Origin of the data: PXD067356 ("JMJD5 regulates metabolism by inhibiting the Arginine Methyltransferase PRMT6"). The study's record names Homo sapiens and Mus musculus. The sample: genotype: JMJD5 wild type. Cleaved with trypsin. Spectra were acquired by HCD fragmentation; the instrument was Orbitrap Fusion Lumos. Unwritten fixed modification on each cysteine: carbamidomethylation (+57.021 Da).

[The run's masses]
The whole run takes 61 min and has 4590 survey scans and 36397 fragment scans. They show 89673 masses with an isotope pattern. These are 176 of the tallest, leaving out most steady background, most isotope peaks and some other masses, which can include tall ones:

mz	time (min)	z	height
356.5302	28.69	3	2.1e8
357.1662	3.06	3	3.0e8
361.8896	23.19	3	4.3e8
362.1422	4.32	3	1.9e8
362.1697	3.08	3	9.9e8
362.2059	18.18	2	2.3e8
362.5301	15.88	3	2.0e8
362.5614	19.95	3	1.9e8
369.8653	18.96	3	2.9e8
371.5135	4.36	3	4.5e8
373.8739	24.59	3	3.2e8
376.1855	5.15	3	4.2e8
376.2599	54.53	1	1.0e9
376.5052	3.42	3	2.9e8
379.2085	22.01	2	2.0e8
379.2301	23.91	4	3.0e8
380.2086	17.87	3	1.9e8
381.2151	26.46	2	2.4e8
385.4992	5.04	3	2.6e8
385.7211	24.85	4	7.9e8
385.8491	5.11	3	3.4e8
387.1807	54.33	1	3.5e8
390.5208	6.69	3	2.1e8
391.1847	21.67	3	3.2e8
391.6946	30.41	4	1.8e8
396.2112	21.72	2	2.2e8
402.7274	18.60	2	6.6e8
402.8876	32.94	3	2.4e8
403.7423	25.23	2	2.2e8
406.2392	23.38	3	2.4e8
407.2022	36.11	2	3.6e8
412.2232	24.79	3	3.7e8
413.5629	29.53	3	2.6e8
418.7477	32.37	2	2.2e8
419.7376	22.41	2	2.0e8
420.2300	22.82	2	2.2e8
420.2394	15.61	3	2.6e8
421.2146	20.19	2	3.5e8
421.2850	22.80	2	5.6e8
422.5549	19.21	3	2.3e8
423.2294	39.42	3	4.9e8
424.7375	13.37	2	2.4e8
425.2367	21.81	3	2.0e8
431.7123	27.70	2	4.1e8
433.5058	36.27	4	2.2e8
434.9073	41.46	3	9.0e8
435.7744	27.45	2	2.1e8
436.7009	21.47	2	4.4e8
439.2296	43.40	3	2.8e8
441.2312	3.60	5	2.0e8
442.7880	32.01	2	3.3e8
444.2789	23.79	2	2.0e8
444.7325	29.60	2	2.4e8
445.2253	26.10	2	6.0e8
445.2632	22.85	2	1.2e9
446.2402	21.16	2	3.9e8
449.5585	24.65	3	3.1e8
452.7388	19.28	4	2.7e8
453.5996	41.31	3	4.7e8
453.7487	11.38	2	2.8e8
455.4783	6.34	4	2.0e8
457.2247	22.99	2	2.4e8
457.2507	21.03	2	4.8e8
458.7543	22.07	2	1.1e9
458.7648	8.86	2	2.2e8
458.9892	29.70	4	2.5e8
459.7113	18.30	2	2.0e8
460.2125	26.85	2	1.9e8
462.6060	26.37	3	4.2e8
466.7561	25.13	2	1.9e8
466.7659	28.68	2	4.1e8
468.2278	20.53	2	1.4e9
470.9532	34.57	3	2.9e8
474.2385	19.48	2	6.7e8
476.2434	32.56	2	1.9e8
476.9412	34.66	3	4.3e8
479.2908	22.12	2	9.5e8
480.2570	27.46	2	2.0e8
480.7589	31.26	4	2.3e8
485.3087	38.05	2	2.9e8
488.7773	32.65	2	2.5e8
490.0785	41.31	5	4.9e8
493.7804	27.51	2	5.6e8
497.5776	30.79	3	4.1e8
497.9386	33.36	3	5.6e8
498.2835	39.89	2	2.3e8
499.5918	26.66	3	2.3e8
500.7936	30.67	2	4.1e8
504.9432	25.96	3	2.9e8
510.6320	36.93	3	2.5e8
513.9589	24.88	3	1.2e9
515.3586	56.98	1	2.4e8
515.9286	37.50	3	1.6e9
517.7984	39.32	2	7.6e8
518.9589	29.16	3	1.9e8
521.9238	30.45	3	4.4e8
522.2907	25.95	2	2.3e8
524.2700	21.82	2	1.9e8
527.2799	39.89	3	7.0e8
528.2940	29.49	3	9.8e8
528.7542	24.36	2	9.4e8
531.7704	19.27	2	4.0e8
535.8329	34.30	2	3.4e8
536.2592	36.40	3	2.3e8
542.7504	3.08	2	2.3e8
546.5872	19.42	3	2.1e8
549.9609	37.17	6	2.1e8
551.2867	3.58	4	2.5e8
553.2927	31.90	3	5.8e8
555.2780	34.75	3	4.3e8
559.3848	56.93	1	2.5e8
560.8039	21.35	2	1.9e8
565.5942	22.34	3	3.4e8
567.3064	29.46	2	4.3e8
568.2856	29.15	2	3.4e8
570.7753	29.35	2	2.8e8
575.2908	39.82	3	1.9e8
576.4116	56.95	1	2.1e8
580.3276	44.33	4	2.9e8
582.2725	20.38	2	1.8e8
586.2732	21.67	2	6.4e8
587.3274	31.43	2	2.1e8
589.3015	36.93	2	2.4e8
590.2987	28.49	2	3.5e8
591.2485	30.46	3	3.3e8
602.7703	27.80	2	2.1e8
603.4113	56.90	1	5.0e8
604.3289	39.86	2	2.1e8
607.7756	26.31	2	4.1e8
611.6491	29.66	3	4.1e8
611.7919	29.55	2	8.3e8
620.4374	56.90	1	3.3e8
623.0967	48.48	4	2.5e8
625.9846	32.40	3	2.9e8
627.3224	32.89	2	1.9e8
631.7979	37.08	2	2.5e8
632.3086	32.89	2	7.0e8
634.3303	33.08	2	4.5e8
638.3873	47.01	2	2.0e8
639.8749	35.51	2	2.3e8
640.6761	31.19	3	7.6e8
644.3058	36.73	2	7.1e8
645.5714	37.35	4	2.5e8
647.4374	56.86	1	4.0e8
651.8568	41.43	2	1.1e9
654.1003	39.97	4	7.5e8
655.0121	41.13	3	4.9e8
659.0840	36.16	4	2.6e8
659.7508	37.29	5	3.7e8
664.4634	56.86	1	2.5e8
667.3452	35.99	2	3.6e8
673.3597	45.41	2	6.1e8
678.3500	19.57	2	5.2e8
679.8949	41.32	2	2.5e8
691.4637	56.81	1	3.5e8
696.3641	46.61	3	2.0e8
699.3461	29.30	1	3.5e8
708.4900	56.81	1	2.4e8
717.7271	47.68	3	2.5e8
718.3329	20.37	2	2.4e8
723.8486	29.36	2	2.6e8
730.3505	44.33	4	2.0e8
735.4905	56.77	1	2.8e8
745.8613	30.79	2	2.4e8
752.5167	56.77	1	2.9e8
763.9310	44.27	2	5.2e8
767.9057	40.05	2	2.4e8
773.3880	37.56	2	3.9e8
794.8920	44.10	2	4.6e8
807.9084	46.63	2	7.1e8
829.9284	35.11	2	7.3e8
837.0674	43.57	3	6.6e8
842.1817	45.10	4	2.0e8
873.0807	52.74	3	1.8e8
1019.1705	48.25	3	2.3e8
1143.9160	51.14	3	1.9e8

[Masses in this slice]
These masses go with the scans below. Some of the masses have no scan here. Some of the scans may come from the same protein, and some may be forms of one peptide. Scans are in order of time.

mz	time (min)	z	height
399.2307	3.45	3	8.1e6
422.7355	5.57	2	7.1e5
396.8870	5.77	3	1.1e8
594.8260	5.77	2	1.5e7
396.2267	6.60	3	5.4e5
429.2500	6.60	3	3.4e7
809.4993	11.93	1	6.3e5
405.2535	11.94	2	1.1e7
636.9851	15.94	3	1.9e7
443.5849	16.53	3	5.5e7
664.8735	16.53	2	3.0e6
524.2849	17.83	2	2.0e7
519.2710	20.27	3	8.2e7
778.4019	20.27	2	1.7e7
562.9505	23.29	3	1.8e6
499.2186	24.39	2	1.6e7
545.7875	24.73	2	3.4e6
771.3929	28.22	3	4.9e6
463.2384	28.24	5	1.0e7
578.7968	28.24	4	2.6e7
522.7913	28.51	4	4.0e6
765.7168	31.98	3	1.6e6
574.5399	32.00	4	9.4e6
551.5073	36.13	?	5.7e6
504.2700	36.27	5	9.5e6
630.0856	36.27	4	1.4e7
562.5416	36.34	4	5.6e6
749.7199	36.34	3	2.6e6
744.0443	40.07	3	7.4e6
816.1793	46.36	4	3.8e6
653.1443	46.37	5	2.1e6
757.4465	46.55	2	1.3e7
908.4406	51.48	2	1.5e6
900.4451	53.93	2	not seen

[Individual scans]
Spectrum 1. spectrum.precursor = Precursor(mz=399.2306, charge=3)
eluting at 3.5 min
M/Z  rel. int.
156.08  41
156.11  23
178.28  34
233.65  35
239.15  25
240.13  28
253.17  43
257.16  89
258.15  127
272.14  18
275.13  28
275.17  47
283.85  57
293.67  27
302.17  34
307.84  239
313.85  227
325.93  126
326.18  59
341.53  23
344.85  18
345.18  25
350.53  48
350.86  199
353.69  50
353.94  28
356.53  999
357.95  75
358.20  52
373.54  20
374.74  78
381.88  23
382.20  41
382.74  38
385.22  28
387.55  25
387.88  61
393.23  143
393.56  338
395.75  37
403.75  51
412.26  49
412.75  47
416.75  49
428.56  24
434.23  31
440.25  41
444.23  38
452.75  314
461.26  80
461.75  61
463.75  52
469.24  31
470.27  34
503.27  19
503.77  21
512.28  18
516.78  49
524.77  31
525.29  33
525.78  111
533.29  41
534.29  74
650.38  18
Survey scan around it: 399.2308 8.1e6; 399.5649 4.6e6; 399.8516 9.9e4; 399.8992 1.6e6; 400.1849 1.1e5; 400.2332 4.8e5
Call: LRSHRRDQK
P(correct): 99%
Alternative assignments: n/a
Interpreted peaks:
393.56 → precursor-17^3+
452.75 → b7-17^2+
393.23 → precursor-18^3+
258.15 → y2-17
257.16 → y2-18
461.26 → b7^2+
463.75 → y7^2+
403.75 → b6^2+
516.78 → b8-17^2+
275.17 → y2
253.17 → b2-17
533.29 → y8-17^2+
525.29 → b8^2+
650.38 → b5

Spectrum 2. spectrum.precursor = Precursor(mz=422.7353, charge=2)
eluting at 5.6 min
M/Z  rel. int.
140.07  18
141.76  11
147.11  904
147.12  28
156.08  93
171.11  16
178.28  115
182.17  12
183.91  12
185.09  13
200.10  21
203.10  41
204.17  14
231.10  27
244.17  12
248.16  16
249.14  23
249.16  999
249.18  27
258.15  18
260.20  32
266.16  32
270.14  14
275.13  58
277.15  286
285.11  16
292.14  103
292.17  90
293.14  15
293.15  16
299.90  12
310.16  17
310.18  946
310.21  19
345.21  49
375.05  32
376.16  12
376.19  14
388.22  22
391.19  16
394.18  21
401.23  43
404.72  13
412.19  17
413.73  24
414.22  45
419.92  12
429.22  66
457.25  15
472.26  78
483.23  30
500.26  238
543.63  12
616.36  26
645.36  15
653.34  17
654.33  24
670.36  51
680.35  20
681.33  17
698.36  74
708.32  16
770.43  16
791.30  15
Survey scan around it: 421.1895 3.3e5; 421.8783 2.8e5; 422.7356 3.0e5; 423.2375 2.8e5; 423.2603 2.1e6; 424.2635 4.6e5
Call: [Carbamyl]-RTQAPTK
P(correct): 85%
Alternative assignments: anything else (15%)
Interpreted peaks:
147.11 → y1
500.26 → b4
472.26 → a4
698.36 → b6
429.22 → b3
670.36 → a6
345.21 → y3
414.22 → precursor-17^2+
483.23 → b4-17
413.73 → precursor-18^2+
680.35 → b6-18
412.19 → b3-17
681.33 → b6-17
248.16 → y2
645.36 → y6
270.14 → APT internal

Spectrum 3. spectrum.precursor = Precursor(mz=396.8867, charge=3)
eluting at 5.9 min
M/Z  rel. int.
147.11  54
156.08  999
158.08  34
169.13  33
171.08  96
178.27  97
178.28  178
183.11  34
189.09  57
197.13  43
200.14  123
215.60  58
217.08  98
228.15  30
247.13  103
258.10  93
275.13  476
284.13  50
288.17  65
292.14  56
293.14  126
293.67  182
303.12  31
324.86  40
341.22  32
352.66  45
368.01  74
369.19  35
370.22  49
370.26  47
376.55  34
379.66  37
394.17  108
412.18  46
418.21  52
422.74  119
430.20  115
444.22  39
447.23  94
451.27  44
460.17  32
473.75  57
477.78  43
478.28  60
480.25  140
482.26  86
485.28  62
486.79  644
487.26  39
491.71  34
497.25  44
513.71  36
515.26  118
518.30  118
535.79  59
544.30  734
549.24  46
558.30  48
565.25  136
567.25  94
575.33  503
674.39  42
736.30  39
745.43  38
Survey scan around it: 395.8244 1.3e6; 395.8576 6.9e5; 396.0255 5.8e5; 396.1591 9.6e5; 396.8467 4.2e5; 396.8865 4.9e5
Call: TDARAVGGARSK
P(correct): 99%
Alternative assignments: n/a
Interpreted peaks:
544.30 → y11^2+
486.79 → y10^2+
575.33 → y6
515.26 → b5
518.30 → y5
217.08 → b2
288.17 → y6^2+
478.28 → y10-17^2+
535.79 → y11-17^2+
189.09 → a2
147.11 → y1
558.30 → y6-17
497.25 → b5-18
451.27 → y9^2+
477.78 → y10-18^2+
674.39 → y7
324.86 → y10^3+
444.22 → b4
745.43 → y8

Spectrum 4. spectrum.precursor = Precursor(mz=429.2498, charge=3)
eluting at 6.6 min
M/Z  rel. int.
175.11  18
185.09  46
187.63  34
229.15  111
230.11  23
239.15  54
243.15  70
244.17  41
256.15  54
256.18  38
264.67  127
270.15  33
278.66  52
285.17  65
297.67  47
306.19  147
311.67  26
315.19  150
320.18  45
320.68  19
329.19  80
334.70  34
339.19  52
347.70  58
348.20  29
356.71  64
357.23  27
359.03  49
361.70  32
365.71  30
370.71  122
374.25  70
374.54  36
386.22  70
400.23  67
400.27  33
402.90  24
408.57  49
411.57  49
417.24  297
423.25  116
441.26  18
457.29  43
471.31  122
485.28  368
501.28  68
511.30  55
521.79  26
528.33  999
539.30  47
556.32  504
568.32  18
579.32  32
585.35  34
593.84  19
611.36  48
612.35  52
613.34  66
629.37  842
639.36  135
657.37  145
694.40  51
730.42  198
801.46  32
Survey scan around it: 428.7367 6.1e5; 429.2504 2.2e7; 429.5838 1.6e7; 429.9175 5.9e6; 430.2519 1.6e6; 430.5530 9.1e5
Call: VRTQATTGARPK
P(correct): 99%
Alternative assignments: n/a
Interpreted peaks:
528.33 → y5
629.37 → y6
556.32 → b5
485.28 → b4
730.42 → y7
315.19 → y6^2+
306.19 → y6-18^2+
657.37 → b6
639.36 → b6-18
264.67 → y5^2+
370.71 → b7-18^2+
471.31 → y4
423.25 → precursor-18^3+
329.19 → b6^2+
243.15 → b4^2+
386.22 → RTQ internal
285.17 → GAR internal
356.71 → y7-18^2+
511.30 → y5-17
256.15 → y5-17^2+
239.15 → b2-17
612.35 → y6-17
278.66 → b5^2+
611.36 → y6-18
539.30 → b5-17
320.18 → b6-18^2+
457.29 → a4
244.17 → y2
256.18 → b2
400.27 → y3
270.15 → b5-17^2+
801.46 → y8
365.71 → y7^2+
357.23 → b3
521.79 → b10^2+
230.11 → TQ internal
593.84 → y11^2+
320.68 → b6-17^2+

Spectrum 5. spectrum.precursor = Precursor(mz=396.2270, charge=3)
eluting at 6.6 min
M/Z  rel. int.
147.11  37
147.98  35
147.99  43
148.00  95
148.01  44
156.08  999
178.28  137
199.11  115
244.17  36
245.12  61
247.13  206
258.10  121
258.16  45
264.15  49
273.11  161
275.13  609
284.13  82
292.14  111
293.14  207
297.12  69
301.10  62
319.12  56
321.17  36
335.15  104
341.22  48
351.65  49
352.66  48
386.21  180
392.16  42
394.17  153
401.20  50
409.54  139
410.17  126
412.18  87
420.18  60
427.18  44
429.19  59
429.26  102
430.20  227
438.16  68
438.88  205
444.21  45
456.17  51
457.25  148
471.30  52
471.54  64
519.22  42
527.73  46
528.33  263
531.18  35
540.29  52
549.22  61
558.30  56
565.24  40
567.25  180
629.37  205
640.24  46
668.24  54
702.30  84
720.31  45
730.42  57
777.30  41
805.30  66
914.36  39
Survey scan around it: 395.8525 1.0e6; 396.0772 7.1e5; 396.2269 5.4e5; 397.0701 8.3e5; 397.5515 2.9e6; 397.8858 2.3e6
Compared with scan 4, the neutral mass is about 99.07 Da lighter. The two peak together, so the shorter may have broken off the longer in the ion source. Shared peaks include that scan's y2, y4, y5, y6 and y7. Shifted by that mass: that scan's b3 to 258.16 (b2 here), b4 to 386.21 (b3 here), b5 to 457.25 (b4 here), b6 to 558.30 (b5 here).
Call: RTQATTGARPK
P(correct): 99%
Alternative assignments: n/a
Interpreted peaks:
528.33 → y5
629.37 → y6
386.21 → b3
457.25 → b4
429.26 → a4
730.42 → y7
558.30 → b5
471.30 → y4
540.29 → b5-18
258.16 → b2
147.11 → y1
244.17 → y2
321.17 → b6-18^2+

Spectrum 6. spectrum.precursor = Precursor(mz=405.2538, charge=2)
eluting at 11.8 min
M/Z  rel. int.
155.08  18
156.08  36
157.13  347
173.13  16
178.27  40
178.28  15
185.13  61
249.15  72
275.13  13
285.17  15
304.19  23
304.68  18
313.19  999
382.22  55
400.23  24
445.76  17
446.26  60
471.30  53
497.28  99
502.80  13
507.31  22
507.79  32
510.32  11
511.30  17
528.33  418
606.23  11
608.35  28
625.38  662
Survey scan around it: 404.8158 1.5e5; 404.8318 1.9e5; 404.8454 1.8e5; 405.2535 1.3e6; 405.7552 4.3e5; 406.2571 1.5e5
Call: AIPGARPK
P(correct): 90%
Alternative assignments: n/a
Interpreted peaks:
313.19 → y6^2+
625.38 → y6
528.33 → y5
157.13 → a2
185.13 → b2
382.22 → PGAR internal
471.30 → y4
608.35 → y6-17
155.08 → PG internal
304.68 → y6-17^2+
511.30 → y5-17
285.17 → GAR internal

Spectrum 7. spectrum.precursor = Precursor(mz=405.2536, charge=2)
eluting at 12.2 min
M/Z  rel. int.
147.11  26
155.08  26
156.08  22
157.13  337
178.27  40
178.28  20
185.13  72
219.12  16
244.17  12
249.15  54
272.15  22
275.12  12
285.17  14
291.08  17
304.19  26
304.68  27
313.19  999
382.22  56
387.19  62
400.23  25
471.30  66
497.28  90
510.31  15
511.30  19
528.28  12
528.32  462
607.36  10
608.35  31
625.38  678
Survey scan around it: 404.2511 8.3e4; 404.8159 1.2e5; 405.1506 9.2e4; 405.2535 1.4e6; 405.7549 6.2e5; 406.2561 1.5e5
Same precursor as scan 6 and at about the same time. The peaks in common include that scan's b2, y4, y5, y6 and y6^2+.
Call: AIPGARPK
P(correct): 99%
Alternative assignments: n/a
Interpreted peaks:
313.19 → y6^2+
625.38 → y6
528.32 → y5
157.13 → a2
185.13 → b2
471.30 → y4
382.22 → PGAR internal
608.35 → y6-17
304.68 → y6-17^2+
147.11 → y1
155.08 → PG internal
511.30 → y5-17
285.17 → GAR internal
244.17 → y2

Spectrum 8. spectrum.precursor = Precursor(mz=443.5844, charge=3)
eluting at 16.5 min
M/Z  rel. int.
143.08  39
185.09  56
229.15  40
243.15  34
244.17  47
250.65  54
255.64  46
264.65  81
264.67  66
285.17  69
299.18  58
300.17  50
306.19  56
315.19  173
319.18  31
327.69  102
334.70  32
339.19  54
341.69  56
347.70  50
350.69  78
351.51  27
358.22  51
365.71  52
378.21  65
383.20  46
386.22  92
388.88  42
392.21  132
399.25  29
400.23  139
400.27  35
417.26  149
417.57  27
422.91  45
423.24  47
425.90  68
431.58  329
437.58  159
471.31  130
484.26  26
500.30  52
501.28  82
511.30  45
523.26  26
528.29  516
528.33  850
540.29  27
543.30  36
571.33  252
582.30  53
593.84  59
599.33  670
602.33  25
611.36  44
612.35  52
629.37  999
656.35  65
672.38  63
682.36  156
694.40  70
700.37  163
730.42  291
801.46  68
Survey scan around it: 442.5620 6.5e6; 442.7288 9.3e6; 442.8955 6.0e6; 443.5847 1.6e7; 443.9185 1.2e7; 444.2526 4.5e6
Relative to scan 4, this peptide measures about 43.00 Da heavier. The peaks in common include that scan's y5, y5^2+, y6, y6^2+, y7, y7^2+, y8 and y11^2+. Shifted by that mass, divided by the ion's charge: scan 4's b2 to 299.18, b3 to 400.23, b4 to 528.29, b4^2+ to 264.65, b5 to 599.33.
Call: [Carbamyl]-VRTQATTGARPK
P(correct): 90%
Alternative assignments: n/a
Interpreted peaks:
629.37 → y6
528.33 → y5
599.33 → b5
528.29 → b4
730.42 → y7
571.33 → a5
315.19 → y6^2+
700.37 → b6
437.58 → precursor-18^3+
682.36 → b6-18
400.23 → b3
392.21 → b7-18^2+
471.31 → y4
386.22 → RTQ internal
264.65 → b4^2+
350.69 → b6^2+
285.17 → GAR internal
801.46 → y8
264.67 → y5^2+
672.38 → a6
593.84 → y11^2+
299.18 → b2
341.69 → b6-18^2+
306.19 → y6-18^2+
582.30 → b5-17
500.30 → a4
365.71 → y7^2+
612.35 → y6-17
300.17 → b5^2+
244.17 → y2
255.64 → b4-18^2+
383.20 → b3-17
511.30 → y5-17
611.36 → y6-18
143.08 → b1
543.30 → b10^2+
400.27 → y3

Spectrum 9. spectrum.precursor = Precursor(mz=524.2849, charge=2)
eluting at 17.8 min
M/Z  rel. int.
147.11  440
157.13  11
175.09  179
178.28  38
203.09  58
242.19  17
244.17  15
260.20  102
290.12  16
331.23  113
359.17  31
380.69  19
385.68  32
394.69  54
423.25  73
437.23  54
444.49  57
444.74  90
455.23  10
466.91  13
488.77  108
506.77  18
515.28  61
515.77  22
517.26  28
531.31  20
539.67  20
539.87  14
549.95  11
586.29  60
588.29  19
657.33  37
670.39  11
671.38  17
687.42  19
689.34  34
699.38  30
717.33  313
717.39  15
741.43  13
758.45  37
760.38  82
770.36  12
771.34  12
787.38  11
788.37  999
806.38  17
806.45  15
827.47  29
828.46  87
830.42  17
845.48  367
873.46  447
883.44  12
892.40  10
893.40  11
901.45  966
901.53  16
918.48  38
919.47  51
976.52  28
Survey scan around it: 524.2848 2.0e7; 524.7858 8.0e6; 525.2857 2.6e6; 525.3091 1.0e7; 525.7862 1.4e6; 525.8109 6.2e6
Call: AMSARAEAIK
P(correct): 99%
Alternative assignments: n/a
Interpreted peaks:
788.37 → b8
901.45 → b9
873.46 → a9
147.11 → y1
845.48 → y8
717.33 → b7
175.09 → a2
331.23 → y3
488.77 → y9^2+
260.20 → y2
828.46 → y8-17
760.38 → a8
423.25 → y8^2+
515.28 → precursor-18^2+
203.09 → b2
394.69 → b8^2+
758.45 → y7
689.34 → a7
385.68 → b8-18^2+
359.17 → b7^2+
827.47 → y8-18
517.26 → b5
976.52 → y9
515.77 → precursor-17^2+
531.31 → y5
588.29 → b6
687.42 → y6
242.19 → y2-18
290.12 → b3
741.43 → y7-17
770.36 → b8-18
771.34 → b8-17
883.44 → b9-18
670.39 → y6-17

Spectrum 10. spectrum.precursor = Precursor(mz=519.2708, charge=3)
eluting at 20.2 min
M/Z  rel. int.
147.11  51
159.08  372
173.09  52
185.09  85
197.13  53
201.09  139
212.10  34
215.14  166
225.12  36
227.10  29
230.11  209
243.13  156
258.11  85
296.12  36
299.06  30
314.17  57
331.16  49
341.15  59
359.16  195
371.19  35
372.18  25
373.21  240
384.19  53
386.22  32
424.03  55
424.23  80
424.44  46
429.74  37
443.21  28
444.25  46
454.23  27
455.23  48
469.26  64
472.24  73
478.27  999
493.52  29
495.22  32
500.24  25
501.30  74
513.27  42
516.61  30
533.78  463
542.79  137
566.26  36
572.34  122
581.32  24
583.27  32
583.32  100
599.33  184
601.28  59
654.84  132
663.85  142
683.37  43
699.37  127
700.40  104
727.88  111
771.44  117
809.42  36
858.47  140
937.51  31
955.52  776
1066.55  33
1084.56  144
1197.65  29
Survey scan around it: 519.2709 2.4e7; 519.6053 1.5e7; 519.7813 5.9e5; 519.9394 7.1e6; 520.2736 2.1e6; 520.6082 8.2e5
Call: TGAEIEPSAQAKPEK
P(correct): 99%
Alternative assignments: n/a
Interpreted peaks:
478.27 → y9^2+
955.52 → y9
533.78 → y10-18^2+
159.08 → b2
373.21 → y3
230.11 → b3
359.16 → b4
599.33 → y11^2+
215.14 → EI-28 internal
243.13 → EI internal
1084.56 → y10
663.85 → y12^2+
858.47 → y8
201.09 → AE internal
542.79 → y10^2+
654.84 → y12-18^2+
699.37 → y13^2+
572.34 → y5
771.44 → y7
727.88 → y14^2+
700.40 → y6
583.32 → PSAQAK internal
258.11 → GAE internal
185.09 → PS internal
501.30 → y4
472.24 → b5
469.26 → y9-18^2+
341.15 → b4-18
601.28 → b6
314.17 → AEI internal
384.19 → PSAQ internal
173.09 → AE-28 internal
147.11 → y1
331.16 → a4
455.23 → PSAQA internal
444.25 → a5
683.37 → y6-17
513.27 → precursor-18^3+
429.74 → y8^2+
225.12 → EI-18 internal
371.19 → GAEI internal
212.10 → b3-18
1066.55 → y10-18
583.27 → b6-18
386.22 → y7^2+
937.51 → y9-18
227.10 → EP internal
1197.65 → y11
443.21 → AEIE internal
454.23 → b5-18
372.18 → EIE internal

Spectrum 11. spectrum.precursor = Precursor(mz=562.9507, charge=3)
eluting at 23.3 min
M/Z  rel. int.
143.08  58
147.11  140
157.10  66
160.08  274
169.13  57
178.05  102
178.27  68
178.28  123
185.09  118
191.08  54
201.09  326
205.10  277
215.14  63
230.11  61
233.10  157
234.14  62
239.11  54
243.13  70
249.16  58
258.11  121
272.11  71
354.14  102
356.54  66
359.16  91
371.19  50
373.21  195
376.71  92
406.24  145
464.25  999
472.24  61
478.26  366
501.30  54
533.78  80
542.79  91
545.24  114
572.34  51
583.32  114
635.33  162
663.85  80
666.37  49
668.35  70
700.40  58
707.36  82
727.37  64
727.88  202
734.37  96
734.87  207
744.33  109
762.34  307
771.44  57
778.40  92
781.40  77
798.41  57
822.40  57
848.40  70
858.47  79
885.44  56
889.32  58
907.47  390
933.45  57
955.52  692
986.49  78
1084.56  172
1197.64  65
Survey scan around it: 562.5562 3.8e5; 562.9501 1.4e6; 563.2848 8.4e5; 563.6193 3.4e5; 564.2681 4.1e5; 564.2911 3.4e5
Against scan 10, this peptide measures about 131.04 Da heavier. Recurring here: scan 10's y8, y9, y9^2+, y10, y10^2+, y11, y12^2+ and y14^2+.
Call: MTGAEIEPSAQAKPEK
P(correct): 99%
Alternative assignments: n/a
Interpreted peaks:
955.52 → y9
478.26 → y9^2+
205.10 → a2
727.88 → y14^2+
373.21 → y3
1084.56 → y10
233.10 → b2
147.11 → y1
258.11 → GAE internal
583.32 → PSAQAK internal
778.40 → y15^2+
542.79 → y10^2+
359.16 → TGAE internal
533.78 → y10-18^2+
663.85 → y12^2+
858.47 → y8
272.11 → b3-18
1197.64 → y11
230.11 → TGA internal
700.40 → y6
771.44 → y7
501.30 → y4
572.34 → y5
371.19 → GAEI internal

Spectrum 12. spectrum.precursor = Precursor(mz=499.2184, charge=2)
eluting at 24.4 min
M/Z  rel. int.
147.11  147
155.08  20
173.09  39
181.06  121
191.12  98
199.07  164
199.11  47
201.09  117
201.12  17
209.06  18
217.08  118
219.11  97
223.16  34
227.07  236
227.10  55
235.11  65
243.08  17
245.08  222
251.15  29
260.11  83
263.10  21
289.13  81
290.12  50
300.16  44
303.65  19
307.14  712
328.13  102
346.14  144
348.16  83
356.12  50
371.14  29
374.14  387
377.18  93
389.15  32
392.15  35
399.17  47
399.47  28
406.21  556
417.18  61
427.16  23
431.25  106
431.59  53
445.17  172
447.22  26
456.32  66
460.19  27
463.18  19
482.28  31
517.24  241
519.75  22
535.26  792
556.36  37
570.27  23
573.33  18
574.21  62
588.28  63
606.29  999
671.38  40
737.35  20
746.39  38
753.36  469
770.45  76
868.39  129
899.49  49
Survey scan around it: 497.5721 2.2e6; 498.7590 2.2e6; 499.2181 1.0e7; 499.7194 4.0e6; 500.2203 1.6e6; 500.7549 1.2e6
Call: EDFAEVCK
P(correct): 99%
Alternative assignments: n/a
Interpreted peaks:
606.29 → y5
535.26 → y4
307.14 → y2
406.21 → y3
753.36 → y6
374.14 → b3-18
517.24 → y4-18
227.07 → b2-18
245.08 → b2
445.17 → b4-18
147.11 → y1
868.39 → y7
217.08 → a2
201.09 → AE internal
191.12 → FA-28 internal
219.11 → FA internal
377.18 → y6^2+
348.16 → FAE internal
260.11 → VC internal
289.13 → y2-18
235.11 → DF-28 internal
588.28 → y5-18
574.21 → b5-18
290.12 → y2-17
300.16 → AEV internal
173.09 → AE-28 internal
392.15 → b3
389.15 → EVC internal
371.14 → EVC-18 internal
460.19 → AEVC internal
447.22 → FAEV internal
263.10 → DF internal
463.18 → b4
303.65 → y5^2+

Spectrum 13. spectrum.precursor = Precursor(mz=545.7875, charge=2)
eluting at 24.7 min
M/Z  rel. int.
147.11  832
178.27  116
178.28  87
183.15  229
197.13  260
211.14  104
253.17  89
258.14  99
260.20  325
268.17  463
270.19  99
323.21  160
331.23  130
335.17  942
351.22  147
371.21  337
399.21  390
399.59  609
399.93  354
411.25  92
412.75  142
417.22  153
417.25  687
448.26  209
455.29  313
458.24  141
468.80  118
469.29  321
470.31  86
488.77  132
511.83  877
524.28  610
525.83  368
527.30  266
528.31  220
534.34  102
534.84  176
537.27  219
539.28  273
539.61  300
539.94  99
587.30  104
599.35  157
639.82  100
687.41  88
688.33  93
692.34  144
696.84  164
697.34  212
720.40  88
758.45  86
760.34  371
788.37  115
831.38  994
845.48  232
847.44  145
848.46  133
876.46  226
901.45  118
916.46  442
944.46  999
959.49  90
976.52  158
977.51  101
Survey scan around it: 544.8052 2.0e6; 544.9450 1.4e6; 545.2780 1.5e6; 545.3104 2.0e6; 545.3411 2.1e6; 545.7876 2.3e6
Against scan 9, this peptide measures about 43.01 Da heavier. Shared peaks include that scan's y1, y2, y3, y6, y7, y8, y9 and y9^2+. Moved by the same mass: scan 9's b7 to 760.34, b8 to 831.38, b9 to 944.46.
Call: [Carbamyl]-AMSARAEAIK
P(correct): 85%
Alternative assignments: anything else (15%)
Interpreted peaks:
944.46 → b9
831.38 → b8
147.11 → y1
916.46 → a9
760.34 → b7
371.21 → y7-17^2+
260.20 → y2
845.48 → y8
537.27 → precursor-17^2+
976.52 → y9
488.77 → y9^2+
331.23 → y3
959.49 → y9-17
687.41 → y6
758.45 → y7

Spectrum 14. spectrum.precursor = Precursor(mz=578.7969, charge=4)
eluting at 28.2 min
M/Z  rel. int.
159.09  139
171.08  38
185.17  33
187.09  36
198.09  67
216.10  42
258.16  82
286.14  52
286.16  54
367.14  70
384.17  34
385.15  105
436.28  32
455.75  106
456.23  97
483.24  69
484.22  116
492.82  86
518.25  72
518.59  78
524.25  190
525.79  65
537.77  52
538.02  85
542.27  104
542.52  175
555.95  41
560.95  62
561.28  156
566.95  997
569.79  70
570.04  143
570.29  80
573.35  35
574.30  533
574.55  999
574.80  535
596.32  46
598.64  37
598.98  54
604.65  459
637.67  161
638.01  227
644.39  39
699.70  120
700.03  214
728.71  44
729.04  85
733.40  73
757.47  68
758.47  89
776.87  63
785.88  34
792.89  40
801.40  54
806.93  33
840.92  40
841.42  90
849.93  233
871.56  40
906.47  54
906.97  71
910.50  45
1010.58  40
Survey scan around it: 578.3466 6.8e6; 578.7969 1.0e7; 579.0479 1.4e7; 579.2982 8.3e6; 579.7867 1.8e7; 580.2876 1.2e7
Call: QSWVLPGEEANSRFRHRDK
P(correct): 90%
Alternative assignments: n/a
Interpreted peaks:
574.55 → precursor-17^4+
566.95 → y14^3+
574.80 → precursor-17^4+ M+1
574.30 → precursor-18^4+
604.65 → y15^3+
849.93 → y14^2+
638.01 → y16^3+ M+1
700.03 → y17^3+ M+1
637.67 → y16^3+
159.09 → immonium W
699.70 → y17^3+
484.22 → b4-17
385.15 → b3-17
841.42 → y14-17^2+
729.04 → y18^3+ M+1
258.16 → WV-28 internal
906.97 → y15^2+ M+1
483.24 → b4-18
198.09 → b2-18
906.47 → y15^2+
286.16 → WV internal
596.32 → b5-18
728.71 → y18^3+
216.10 → b2
840.92 → y14-18^2+
384.17 → b3-18

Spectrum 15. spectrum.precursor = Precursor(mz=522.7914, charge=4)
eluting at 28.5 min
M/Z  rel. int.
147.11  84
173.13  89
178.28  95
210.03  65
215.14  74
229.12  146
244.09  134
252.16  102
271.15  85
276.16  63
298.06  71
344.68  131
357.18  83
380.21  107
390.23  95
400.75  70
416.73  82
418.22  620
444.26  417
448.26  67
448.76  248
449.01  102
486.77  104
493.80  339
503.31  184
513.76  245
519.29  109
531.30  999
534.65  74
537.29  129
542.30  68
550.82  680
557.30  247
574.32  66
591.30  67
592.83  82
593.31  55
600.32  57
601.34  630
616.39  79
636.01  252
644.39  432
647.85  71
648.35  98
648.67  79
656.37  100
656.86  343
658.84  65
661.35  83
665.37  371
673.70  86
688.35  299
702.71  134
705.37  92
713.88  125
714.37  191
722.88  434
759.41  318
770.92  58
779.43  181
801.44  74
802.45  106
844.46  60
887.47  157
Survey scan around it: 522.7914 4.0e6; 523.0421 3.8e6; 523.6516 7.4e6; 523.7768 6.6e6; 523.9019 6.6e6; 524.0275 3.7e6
Call: RNFILDQTNVSAAAQRRK
P(correct): 99%
Alternative assignments: n/a
Interpreted peaks:
531.30 → b4
550.82 → y10^2+
601.34 → y11^2+
418.22 → b3
722.88 → y13^2+
644.39 → b5
444.26 → y8^2+
665.37 → y12^2+
656.86 → y12-17^2+
493.80 → y9^2+
759.41 → b6
714.37 → y13-17^2+
503.31 → a4
779.43 → y14^2+
887.47 → b7
229.12 → LD internal
244.09 → DQ internal
713.88 → y13-18^2+
380.21 → b6^2+
656.37 → y12-18^2+
390.23 → a3
271.15 → b2
147.11 → y1
357.18 → LDQ internal
592.83 → y11-17^2+
616.39 → a5
400.75 → y7^2+
542.30 → y10-17^2+
770.92 → y14-17^2+

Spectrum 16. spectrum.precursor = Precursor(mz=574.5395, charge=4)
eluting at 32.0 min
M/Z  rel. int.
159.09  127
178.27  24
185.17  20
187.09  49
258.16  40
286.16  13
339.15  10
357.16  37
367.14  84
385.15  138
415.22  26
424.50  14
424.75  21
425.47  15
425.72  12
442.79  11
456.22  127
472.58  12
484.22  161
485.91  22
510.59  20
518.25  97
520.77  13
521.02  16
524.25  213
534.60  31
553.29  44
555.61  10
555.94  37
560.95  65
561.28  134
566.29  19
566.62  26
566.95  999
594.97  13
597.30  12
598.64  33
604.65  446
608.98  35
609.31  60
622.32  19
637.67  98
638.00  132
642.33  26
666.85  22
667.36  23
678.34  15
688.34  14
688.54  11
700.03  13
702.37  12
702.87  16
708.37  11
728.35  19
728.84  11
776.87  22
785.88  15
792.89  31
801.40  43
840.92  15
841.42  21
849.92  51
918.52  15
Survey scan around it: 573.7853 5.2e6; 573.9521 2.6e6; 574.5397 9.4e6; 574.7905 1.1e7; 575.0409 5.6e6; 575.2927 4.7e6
Against scan 14, this peptide measures about 17.03 Da lighter. Recurring here: scan 14's y14^2+, y14^3+, y15^3+ and y16^3+.
Call: [Gln->pyro-Glu]-QSWVLPGEEANSRFRHRDK
P(correct): 90%
Alternative assignments: n/a
Interpreted peaks:
566.95 → y14^3+
604.65 → y15^3+
484.22 → b4
385.15 → b3
638.00 → y16^3+ M+1
159.09 → immonium W
456.22 → a4
637.67 → y16^3+
367.14 → b3-18
849.92 → y14^2+
801.40 → y13^2+
258.16 → WV-28 internal
357.16 → a3
534.60 → y13^3+
841.42 → y14-17^2+
840.92 → y14-18^2+
286.16 → WV internal
597.30 → b5
472.58 → y11^3+
708.37 → y11^2+

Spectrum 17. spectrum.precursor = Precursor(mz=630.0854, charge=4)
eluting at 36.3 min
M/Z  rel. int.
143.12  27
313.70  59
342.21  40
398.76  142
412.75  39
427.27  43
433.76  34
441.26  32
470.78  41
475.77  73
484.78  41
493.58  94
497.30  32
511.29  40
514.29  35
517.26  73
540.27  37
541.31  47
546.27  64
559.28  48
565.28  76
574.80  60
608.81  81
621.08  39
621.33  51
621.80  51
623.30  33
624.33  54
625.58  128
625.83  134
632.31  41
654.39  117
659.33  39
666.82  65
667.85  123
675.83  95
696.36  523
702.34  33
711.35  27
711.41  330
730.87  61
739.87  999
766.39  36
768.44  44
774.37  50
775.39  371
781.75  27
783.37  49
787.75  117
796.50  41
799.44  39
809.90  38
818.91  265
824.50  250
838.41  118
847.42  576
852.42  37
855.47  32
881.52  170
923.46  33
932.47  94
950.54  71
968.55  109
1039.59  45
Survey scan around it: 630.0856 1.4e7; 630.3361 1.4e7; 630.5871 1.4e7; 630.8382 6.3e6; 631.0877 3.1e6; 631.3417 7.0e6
Call: GVDRLLGLGSASGSVGRVAMSREDK
P(correct): 99%
Alternative assignments: n/a
Interpreted peaks:
739.87 → y14^2+
847.42 → y17^2+
696.36 → y13^2+
775.39 → y15^2+
711.41 → b7
818.91 → y16^2+
824.50 → b8
881.52 → b9
625.83 → precursor-17^4+
625.58 → precursor-18^4+
667.85 → y12^2+
838.41 → y17-18^2+
654.39 → b6
787.75 → y23^3+
968.55 → b10
493.58 → y14^3+
932.47 → y19^2+
565.28 → y17^3+
475.77 → b10-18^2+
517.26 → y15^3+
950.54 → b10-18
730.87 → y14-18^2+
574.80 → y10^2+
624.33 → y11^2+
541.31 → b5
1039.59 → b11
484.78 → b10^2+
796.50 → a8
511.29 → b11-18^2+
412.75 → b8^2+
659.33 → y12-17^2+
809.90 → y16-18^2+
766.39 → y15-18^2+
923.46 → y19-18^2+
441.26 → b9^2+

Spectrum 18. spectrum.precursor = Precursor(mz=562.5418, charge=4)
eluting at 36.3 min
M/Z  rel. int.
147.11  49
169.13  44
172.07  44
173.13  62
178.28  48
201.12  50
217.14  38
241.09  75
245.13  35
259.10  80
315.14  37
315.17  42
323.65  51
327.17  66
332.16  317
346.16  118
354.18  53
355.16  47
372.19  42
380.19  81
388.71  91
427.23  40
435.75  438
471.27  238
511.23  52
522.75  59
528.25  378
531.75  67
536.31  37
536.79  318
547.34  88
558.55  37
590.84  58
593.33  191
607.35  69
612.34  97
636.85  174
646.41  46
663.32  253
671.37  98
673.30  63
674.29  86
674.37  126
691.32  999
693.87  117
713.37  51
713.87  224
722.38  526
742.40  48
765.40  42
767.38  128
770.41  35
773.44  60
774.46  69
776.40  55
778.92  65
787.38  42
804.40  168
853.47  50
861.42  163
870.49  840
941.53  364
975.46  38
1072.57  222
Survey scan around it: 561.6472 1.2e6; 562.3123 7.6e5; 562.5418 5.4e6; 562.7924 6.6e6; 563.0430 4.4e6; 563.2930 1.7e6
Call: QRENYLGNSLMAPVGRWQK
P(correct): 99%
Alternative assignments: n/a
Interpreted peaks:
691.32 → b5
870.49 → y7
722.38 → y13^2+
435.75 → y7^2+
528.25 → b4
941.53 → y8
536.79 → y9^2+
332.16 → SLM internal
663.32 → a5
471.27 → y8^2+
713.87 → y13-17^2+
1072.57 → y9
593.33 → y10^2+
636.85 → y11^2+
804.40 → b6
861.42 → b7
674.37 → y5
346.16 → b5^2+
693.87 → y12^2+
674.29 → b5-17
259.10 → GNS internal
241.09 → GNS-18 internal
531.75 → b9^2+
778.92 → y14^2+
673.30 → b5-18
173.13 → SL-28 internal
773.44 → y6
522.75 → b9-18^2+
776.40 → a6
511.23 → b4-17
713.37 → y13-18^2+
853.47 → y7-17
201.12 → SL internal
147.11 → y1
172.07 → GN internal
315.17 → NSL internal
787.38 → b6-17
372.19 → LGNS internal
427.23 → y7-17^2+
975.46 → b8
217.14 → LM-28 internal
770.41 → y14-17^2+
245.13 → LM internal

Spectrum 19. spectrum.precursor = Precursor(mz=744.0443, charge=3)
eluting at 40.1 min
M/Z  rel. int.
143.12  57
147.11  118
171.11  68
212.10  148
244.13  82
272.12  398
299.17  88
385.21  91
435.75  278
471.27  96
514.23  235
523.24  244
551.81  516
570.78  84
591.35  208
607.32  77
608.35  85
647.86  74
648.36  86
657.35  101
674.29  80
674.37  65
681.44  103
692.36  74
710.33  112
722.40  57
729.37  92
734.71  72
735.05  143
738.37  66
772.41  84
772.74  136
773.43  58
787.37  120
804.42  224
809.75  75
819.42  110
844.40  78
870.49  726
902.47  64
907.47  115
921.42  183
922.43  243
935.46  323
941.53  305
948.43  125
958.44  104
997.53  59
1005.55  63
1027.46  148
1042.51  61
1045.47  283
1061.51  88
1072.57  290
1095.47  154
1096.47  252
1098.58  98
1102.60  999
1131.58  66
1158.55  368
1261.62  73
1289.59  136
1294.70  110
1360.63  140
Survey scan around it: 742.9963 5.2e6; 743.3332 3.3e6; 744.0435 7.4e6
Relative to scan 18, the neutral mass is about 17.03 Da lighter. The peaks in common include scan 18's y1, y5, y7, y7^2+, y8, y8^2+ and y9. Moved by the same mass, divided by the ion's charge: scan 18's b5 to 674.29, b6 to 787.37, b7 to 844.40, b8 to 958.44, b9^2+ to 523.24.
Call: [Gln->pyro-Glu]-QRENYLGNSLMAPVGRWQK
P(correct): 99%
Alternative assignments: n/a
Interpreted peaks:
870.49 → y7
1158.55 → b10
941.53 → y8
1072.57 → y9
1045.47 → b9
435.75 → y7^2+
523.24 → b9^2+
514.23 → b9-18^2+
1027.46 → b9-18
1360.63 → b12
1289.59 → b11
787.37 → b6
147.11 → y1
958.44 → b8
657.35 → y5-17
471.27 → y8^2+
570.78 → b10-18^2+
674.29 → b5
844.40 → b7
738.37 → precursor-17^3+
674.37 → y5
1042.51 → b18^2+

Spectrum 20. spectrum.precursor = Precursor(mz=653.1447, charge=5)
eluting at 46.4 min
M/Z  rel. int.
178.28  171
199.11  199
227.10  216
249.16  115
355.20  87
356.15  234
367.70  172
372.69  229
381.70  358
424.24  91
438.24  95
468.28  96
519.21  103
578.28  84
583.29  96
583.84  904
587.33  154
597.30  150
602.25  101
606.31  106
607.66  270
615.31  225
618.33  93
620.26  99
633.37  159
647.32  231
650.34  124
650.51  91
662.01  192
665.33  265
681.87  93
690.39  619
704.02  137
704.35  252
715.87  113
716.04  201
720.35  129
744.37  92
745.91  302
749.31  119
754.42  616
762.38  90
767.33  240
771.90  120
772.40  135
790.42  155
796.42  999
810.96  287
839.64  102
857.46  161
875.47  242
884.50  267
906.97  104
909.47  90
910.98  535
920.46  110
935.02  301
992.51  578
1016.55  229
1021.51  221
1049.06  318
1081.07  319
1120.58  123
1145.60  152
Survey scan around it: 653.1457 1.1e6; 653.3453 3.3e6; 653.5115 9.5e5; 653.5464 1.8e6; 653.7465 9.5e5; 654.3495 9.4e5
Call: EKPYFPIPEEYTFIQNVPLEDRVRGPK
P(correct): 99%
Alternative assignments: n/a
Interpreted peaks:
796.42 → y20^3+
583.84 → y10^2+
690.39 → y12^2+
754.42 → y13^2+
381.70 → b6^2+
1081.07 → y18^2+
745.91 → y13-17^2+
935.02 → y16^2+
810.96 → y14^2+
884.50 → y15^2+
665.33 → b5
875.47 → b7
767.33 → PEEYTF internal
356.15 → PEE internal
647.32 → b5-18
1016.55 → y17^2+
372.69 → b6-18^2+
227.10 → PE internal
199.11 → PE-28 internal
857.46 → b7-18
633.37 → y11^2+
1145.60 → y19^2+
519.21 → PEEY internal
620.26 → PEEYT internal
438.24 → b7^2+
618.33 → PYFPI internal
681.87 → y12-17^2+
744.37 → b6-18
762.38 → b6
355.20 → b3

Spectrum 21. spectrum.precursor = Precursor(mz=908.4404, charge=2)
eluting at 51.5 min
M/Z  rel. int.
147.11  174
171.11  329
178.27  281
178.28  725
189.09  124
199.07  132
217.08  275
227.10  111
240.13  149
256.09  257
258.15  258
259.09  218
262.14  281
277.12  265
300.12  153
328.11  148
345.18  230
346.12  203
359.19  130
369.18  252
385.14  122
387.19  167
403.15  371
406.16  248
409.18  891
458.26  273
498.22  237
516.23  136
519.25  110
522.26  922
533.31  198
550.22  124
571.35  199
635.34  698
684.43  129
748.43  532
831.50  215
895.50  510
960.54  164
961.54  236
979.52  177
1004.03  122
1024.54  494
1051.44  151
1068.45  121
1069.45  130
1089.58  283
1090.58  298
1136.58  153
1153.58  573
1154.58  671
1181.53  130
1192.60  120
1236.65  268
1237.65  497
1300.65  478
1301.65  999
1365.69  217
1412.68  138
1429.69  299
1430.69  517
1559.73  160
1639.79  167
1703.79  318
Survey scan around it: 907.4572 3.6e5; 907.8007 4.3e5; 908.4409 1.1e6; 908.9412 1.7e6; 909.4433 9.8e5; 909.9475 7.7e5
Call: IGSEEFEEFLLLM[Oxidation]DK
P(correct): 99%
Alternative assignments: n/a
Interpreted peaks:
522.26 → y4
409.18 → y3
635.34 → y5
1154.58 → y9 M+1
1153.58 → y9
748.43 → y6
1430.69 → y11 M+1
895.50 → y7
1024.54 → y8
1300.65 → y10
403.15 → GSEE internal
171.11 → b2
1429.69 → y11
1090.58 → y9-64 M+1
1089.58 → y9-64
262.14 → y2
217.08 → SE internal
458.26 → y4-64
1236.65 → y10-64
277.12 → EF internal
258.15 → b3
369.18 → b4-18
406.16 → EEF internal
498.22 → b5-18
345.18 → y3-64
259.09 → EE internal
1365.69 → y11-64
831.50 → y7-64
346.12 → SEE internal
571.35 → y5-64
147.11 → y1
387.19 → b4
960.54 → y8-64
240.13 → b3-18
328.11 → SEE-18 internal
516.23 → b5
199.07 → SE-18 internal
1069.45 → b9 M+1
359.19 → a4
1181.53 → b10
684.43 → y6-64
189.09 → SE-28 internal
1068.45 → b9
519.25 → EEFL internal

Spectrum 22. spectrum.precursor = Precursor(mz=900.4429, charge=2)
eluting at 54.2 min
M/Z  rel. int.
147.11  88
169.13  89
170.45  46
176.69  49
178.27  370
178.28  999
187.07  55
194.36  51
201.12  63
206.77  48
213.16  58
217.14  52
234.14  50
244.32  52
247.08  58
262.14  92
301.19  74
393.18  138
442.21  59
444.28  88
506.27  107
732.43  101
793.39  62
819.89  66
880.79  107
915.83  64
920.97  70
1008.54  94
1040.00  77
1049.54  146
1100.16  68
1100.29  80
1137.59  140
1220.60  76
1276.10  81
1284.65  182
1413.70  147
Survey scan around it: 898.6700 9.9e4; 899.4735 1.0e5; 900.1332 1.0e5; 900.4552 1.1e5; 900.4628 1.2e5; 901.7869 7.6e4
Against scan 21, this peptide measures about 15.99 Da lighter. Recurring here: that scan's y1 and y2. Moved by the same mass: scan 21's y3 to 393.18, y4 to 506.27, y6 to 732.43, y8 to 1008.54, y9 to 1137.59.
Call: IGSEEFEEFLLLMDK
P(correct): 99%
Alternative assignments: n/a
Interpreted peaks:
1284.65 → y10
1413.70 → y11
1137.59 → y9
393.18 → y3
506.27 → y4
732.43 → y6
1008.54 → y8
262.14 → y2
147.11 → y1

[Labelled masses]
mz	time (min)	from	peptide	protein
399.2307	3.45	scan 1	LRSHRRDQK	RPS23
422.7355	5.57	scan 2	[Carbamyl]-RTQAPTK	RPL29
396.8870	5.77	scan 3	TDARAVGGARSK	GPRASP2
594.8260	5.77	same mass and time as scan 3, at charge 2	TDARAVGGARSK	GPRASP2
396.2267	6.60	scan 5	RTQATTGARPK	GPRASP2
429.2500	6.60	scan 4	VRTQATTGARPK	GPRASP2
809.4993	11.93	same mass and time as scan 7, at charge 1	AIPGARPK	GPRASP2
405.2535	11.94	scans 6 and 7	AIPGARPK	GPRASP2
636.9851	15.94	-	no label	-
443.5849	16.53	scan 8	[Carbamyl]-VRTQATTGARPK	GPRASP2
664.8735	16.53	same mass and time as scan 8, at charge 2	[Carbamyl]-VRTQATTGARPK	GPRASP2
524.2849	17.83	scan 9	AMSARAEAIK	RPL29
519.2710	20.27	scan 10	TGAEIEPSAQAKPEK	GPRASP2
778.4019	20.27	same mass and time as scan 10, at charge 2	TGAEIEPSAQAKPEK	GPRASP2
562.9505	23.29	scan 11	MTGAEIEPSAQAKPEK	GPRASP2
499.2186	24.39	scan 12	EDFAEVCK	MMTAG2
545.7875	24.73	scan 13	[Carbamyl]-AMSARAEAIK	RPL29
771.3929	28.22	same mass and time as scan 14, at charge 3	QSWVLPGEEANSRFRHRDK	GPRASP2
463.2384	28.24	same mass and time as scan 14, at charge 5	QSWVLPGEEANSRFRHRDK	GPRASP2
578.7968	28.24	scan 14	QSWVLPGEEANSRFRHRDK	GPRASP2
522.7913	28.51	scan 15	RNFILDQTNVSAAAQRRK	HNRNPU
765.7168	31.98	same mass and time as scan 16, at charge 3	[Gln->pyro-Glu]-QSWVLPGEEANSRFRHRDK	GPRASP2
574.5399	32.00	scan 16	[Gln->pyro-Glu]-QSWVLPGEEANSRFRHRDK	GPRASP2
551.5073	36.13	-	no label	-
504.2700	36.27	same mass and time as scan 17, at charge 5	GVDRLLGLGSASGSVGRVAMSREDK	MMTAG2
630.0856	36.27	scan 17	GVDRLLGLGSASGSVGRVAMSREDK	MMTAG2
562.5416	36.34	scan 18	QRENYLGNSLMAPVGRWQK	MMTAG2
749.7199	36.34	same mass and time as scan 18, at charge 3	QRENYLGNSLMAPVGRWQK	MMTAG2
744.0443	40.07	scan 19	[Gln->pyro-Glu]-QRENYLGNSLMAPVGRWQK	MMTAG2
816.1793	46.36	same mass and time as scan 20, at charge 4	EKPYFPIPEEYTFIQNVPLEDRVRGPK	HNRNPU
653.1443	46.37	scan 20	EKPYFPIPEEYTFIQNVPLEDRVRGPK	HNRNPU
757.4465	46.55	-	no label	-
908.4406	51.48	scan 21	IGSEEFEEFLLLM[Oxidation]DK	GPRASP2
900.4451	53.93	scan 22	IGSEEFEEFLLLMDK	GPRASP2

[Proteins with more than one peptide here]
- Scans 2, 9 and 13: 2 peptides of Large ribosomal subunit protein eL29 (RPL29, P47914). These scans cover residues 64-73 and 150-156 of its 159 residues.
- Scans 3, 4, 5, 6, 7, 8, 10, 11, 14, 16, 21 and 22: 8 peptides of G-protein coupled receptor-associated sorting protein 2 (GPRASP2, Q96D09). These scans cover residues 1-16, 40-51, 100-111, 116-123, 337-355 and 593-607 of its 838 residues.
- Scans 12, 17, 18 and 19: 3 peptides of Multiple myeloma tumor-associated protein 2 (MMTAG2, Q9BU76). These scans cover residues 26-44, 97-104 and 114-138 of its 263 residues.
- Scans 15 and 20: 2 peptides of Heterogeneous nuclear ribonucleoprotein U (HNRNPU, Q00839). These scans cover residues 463-489 and 575-592 of its 825 residues.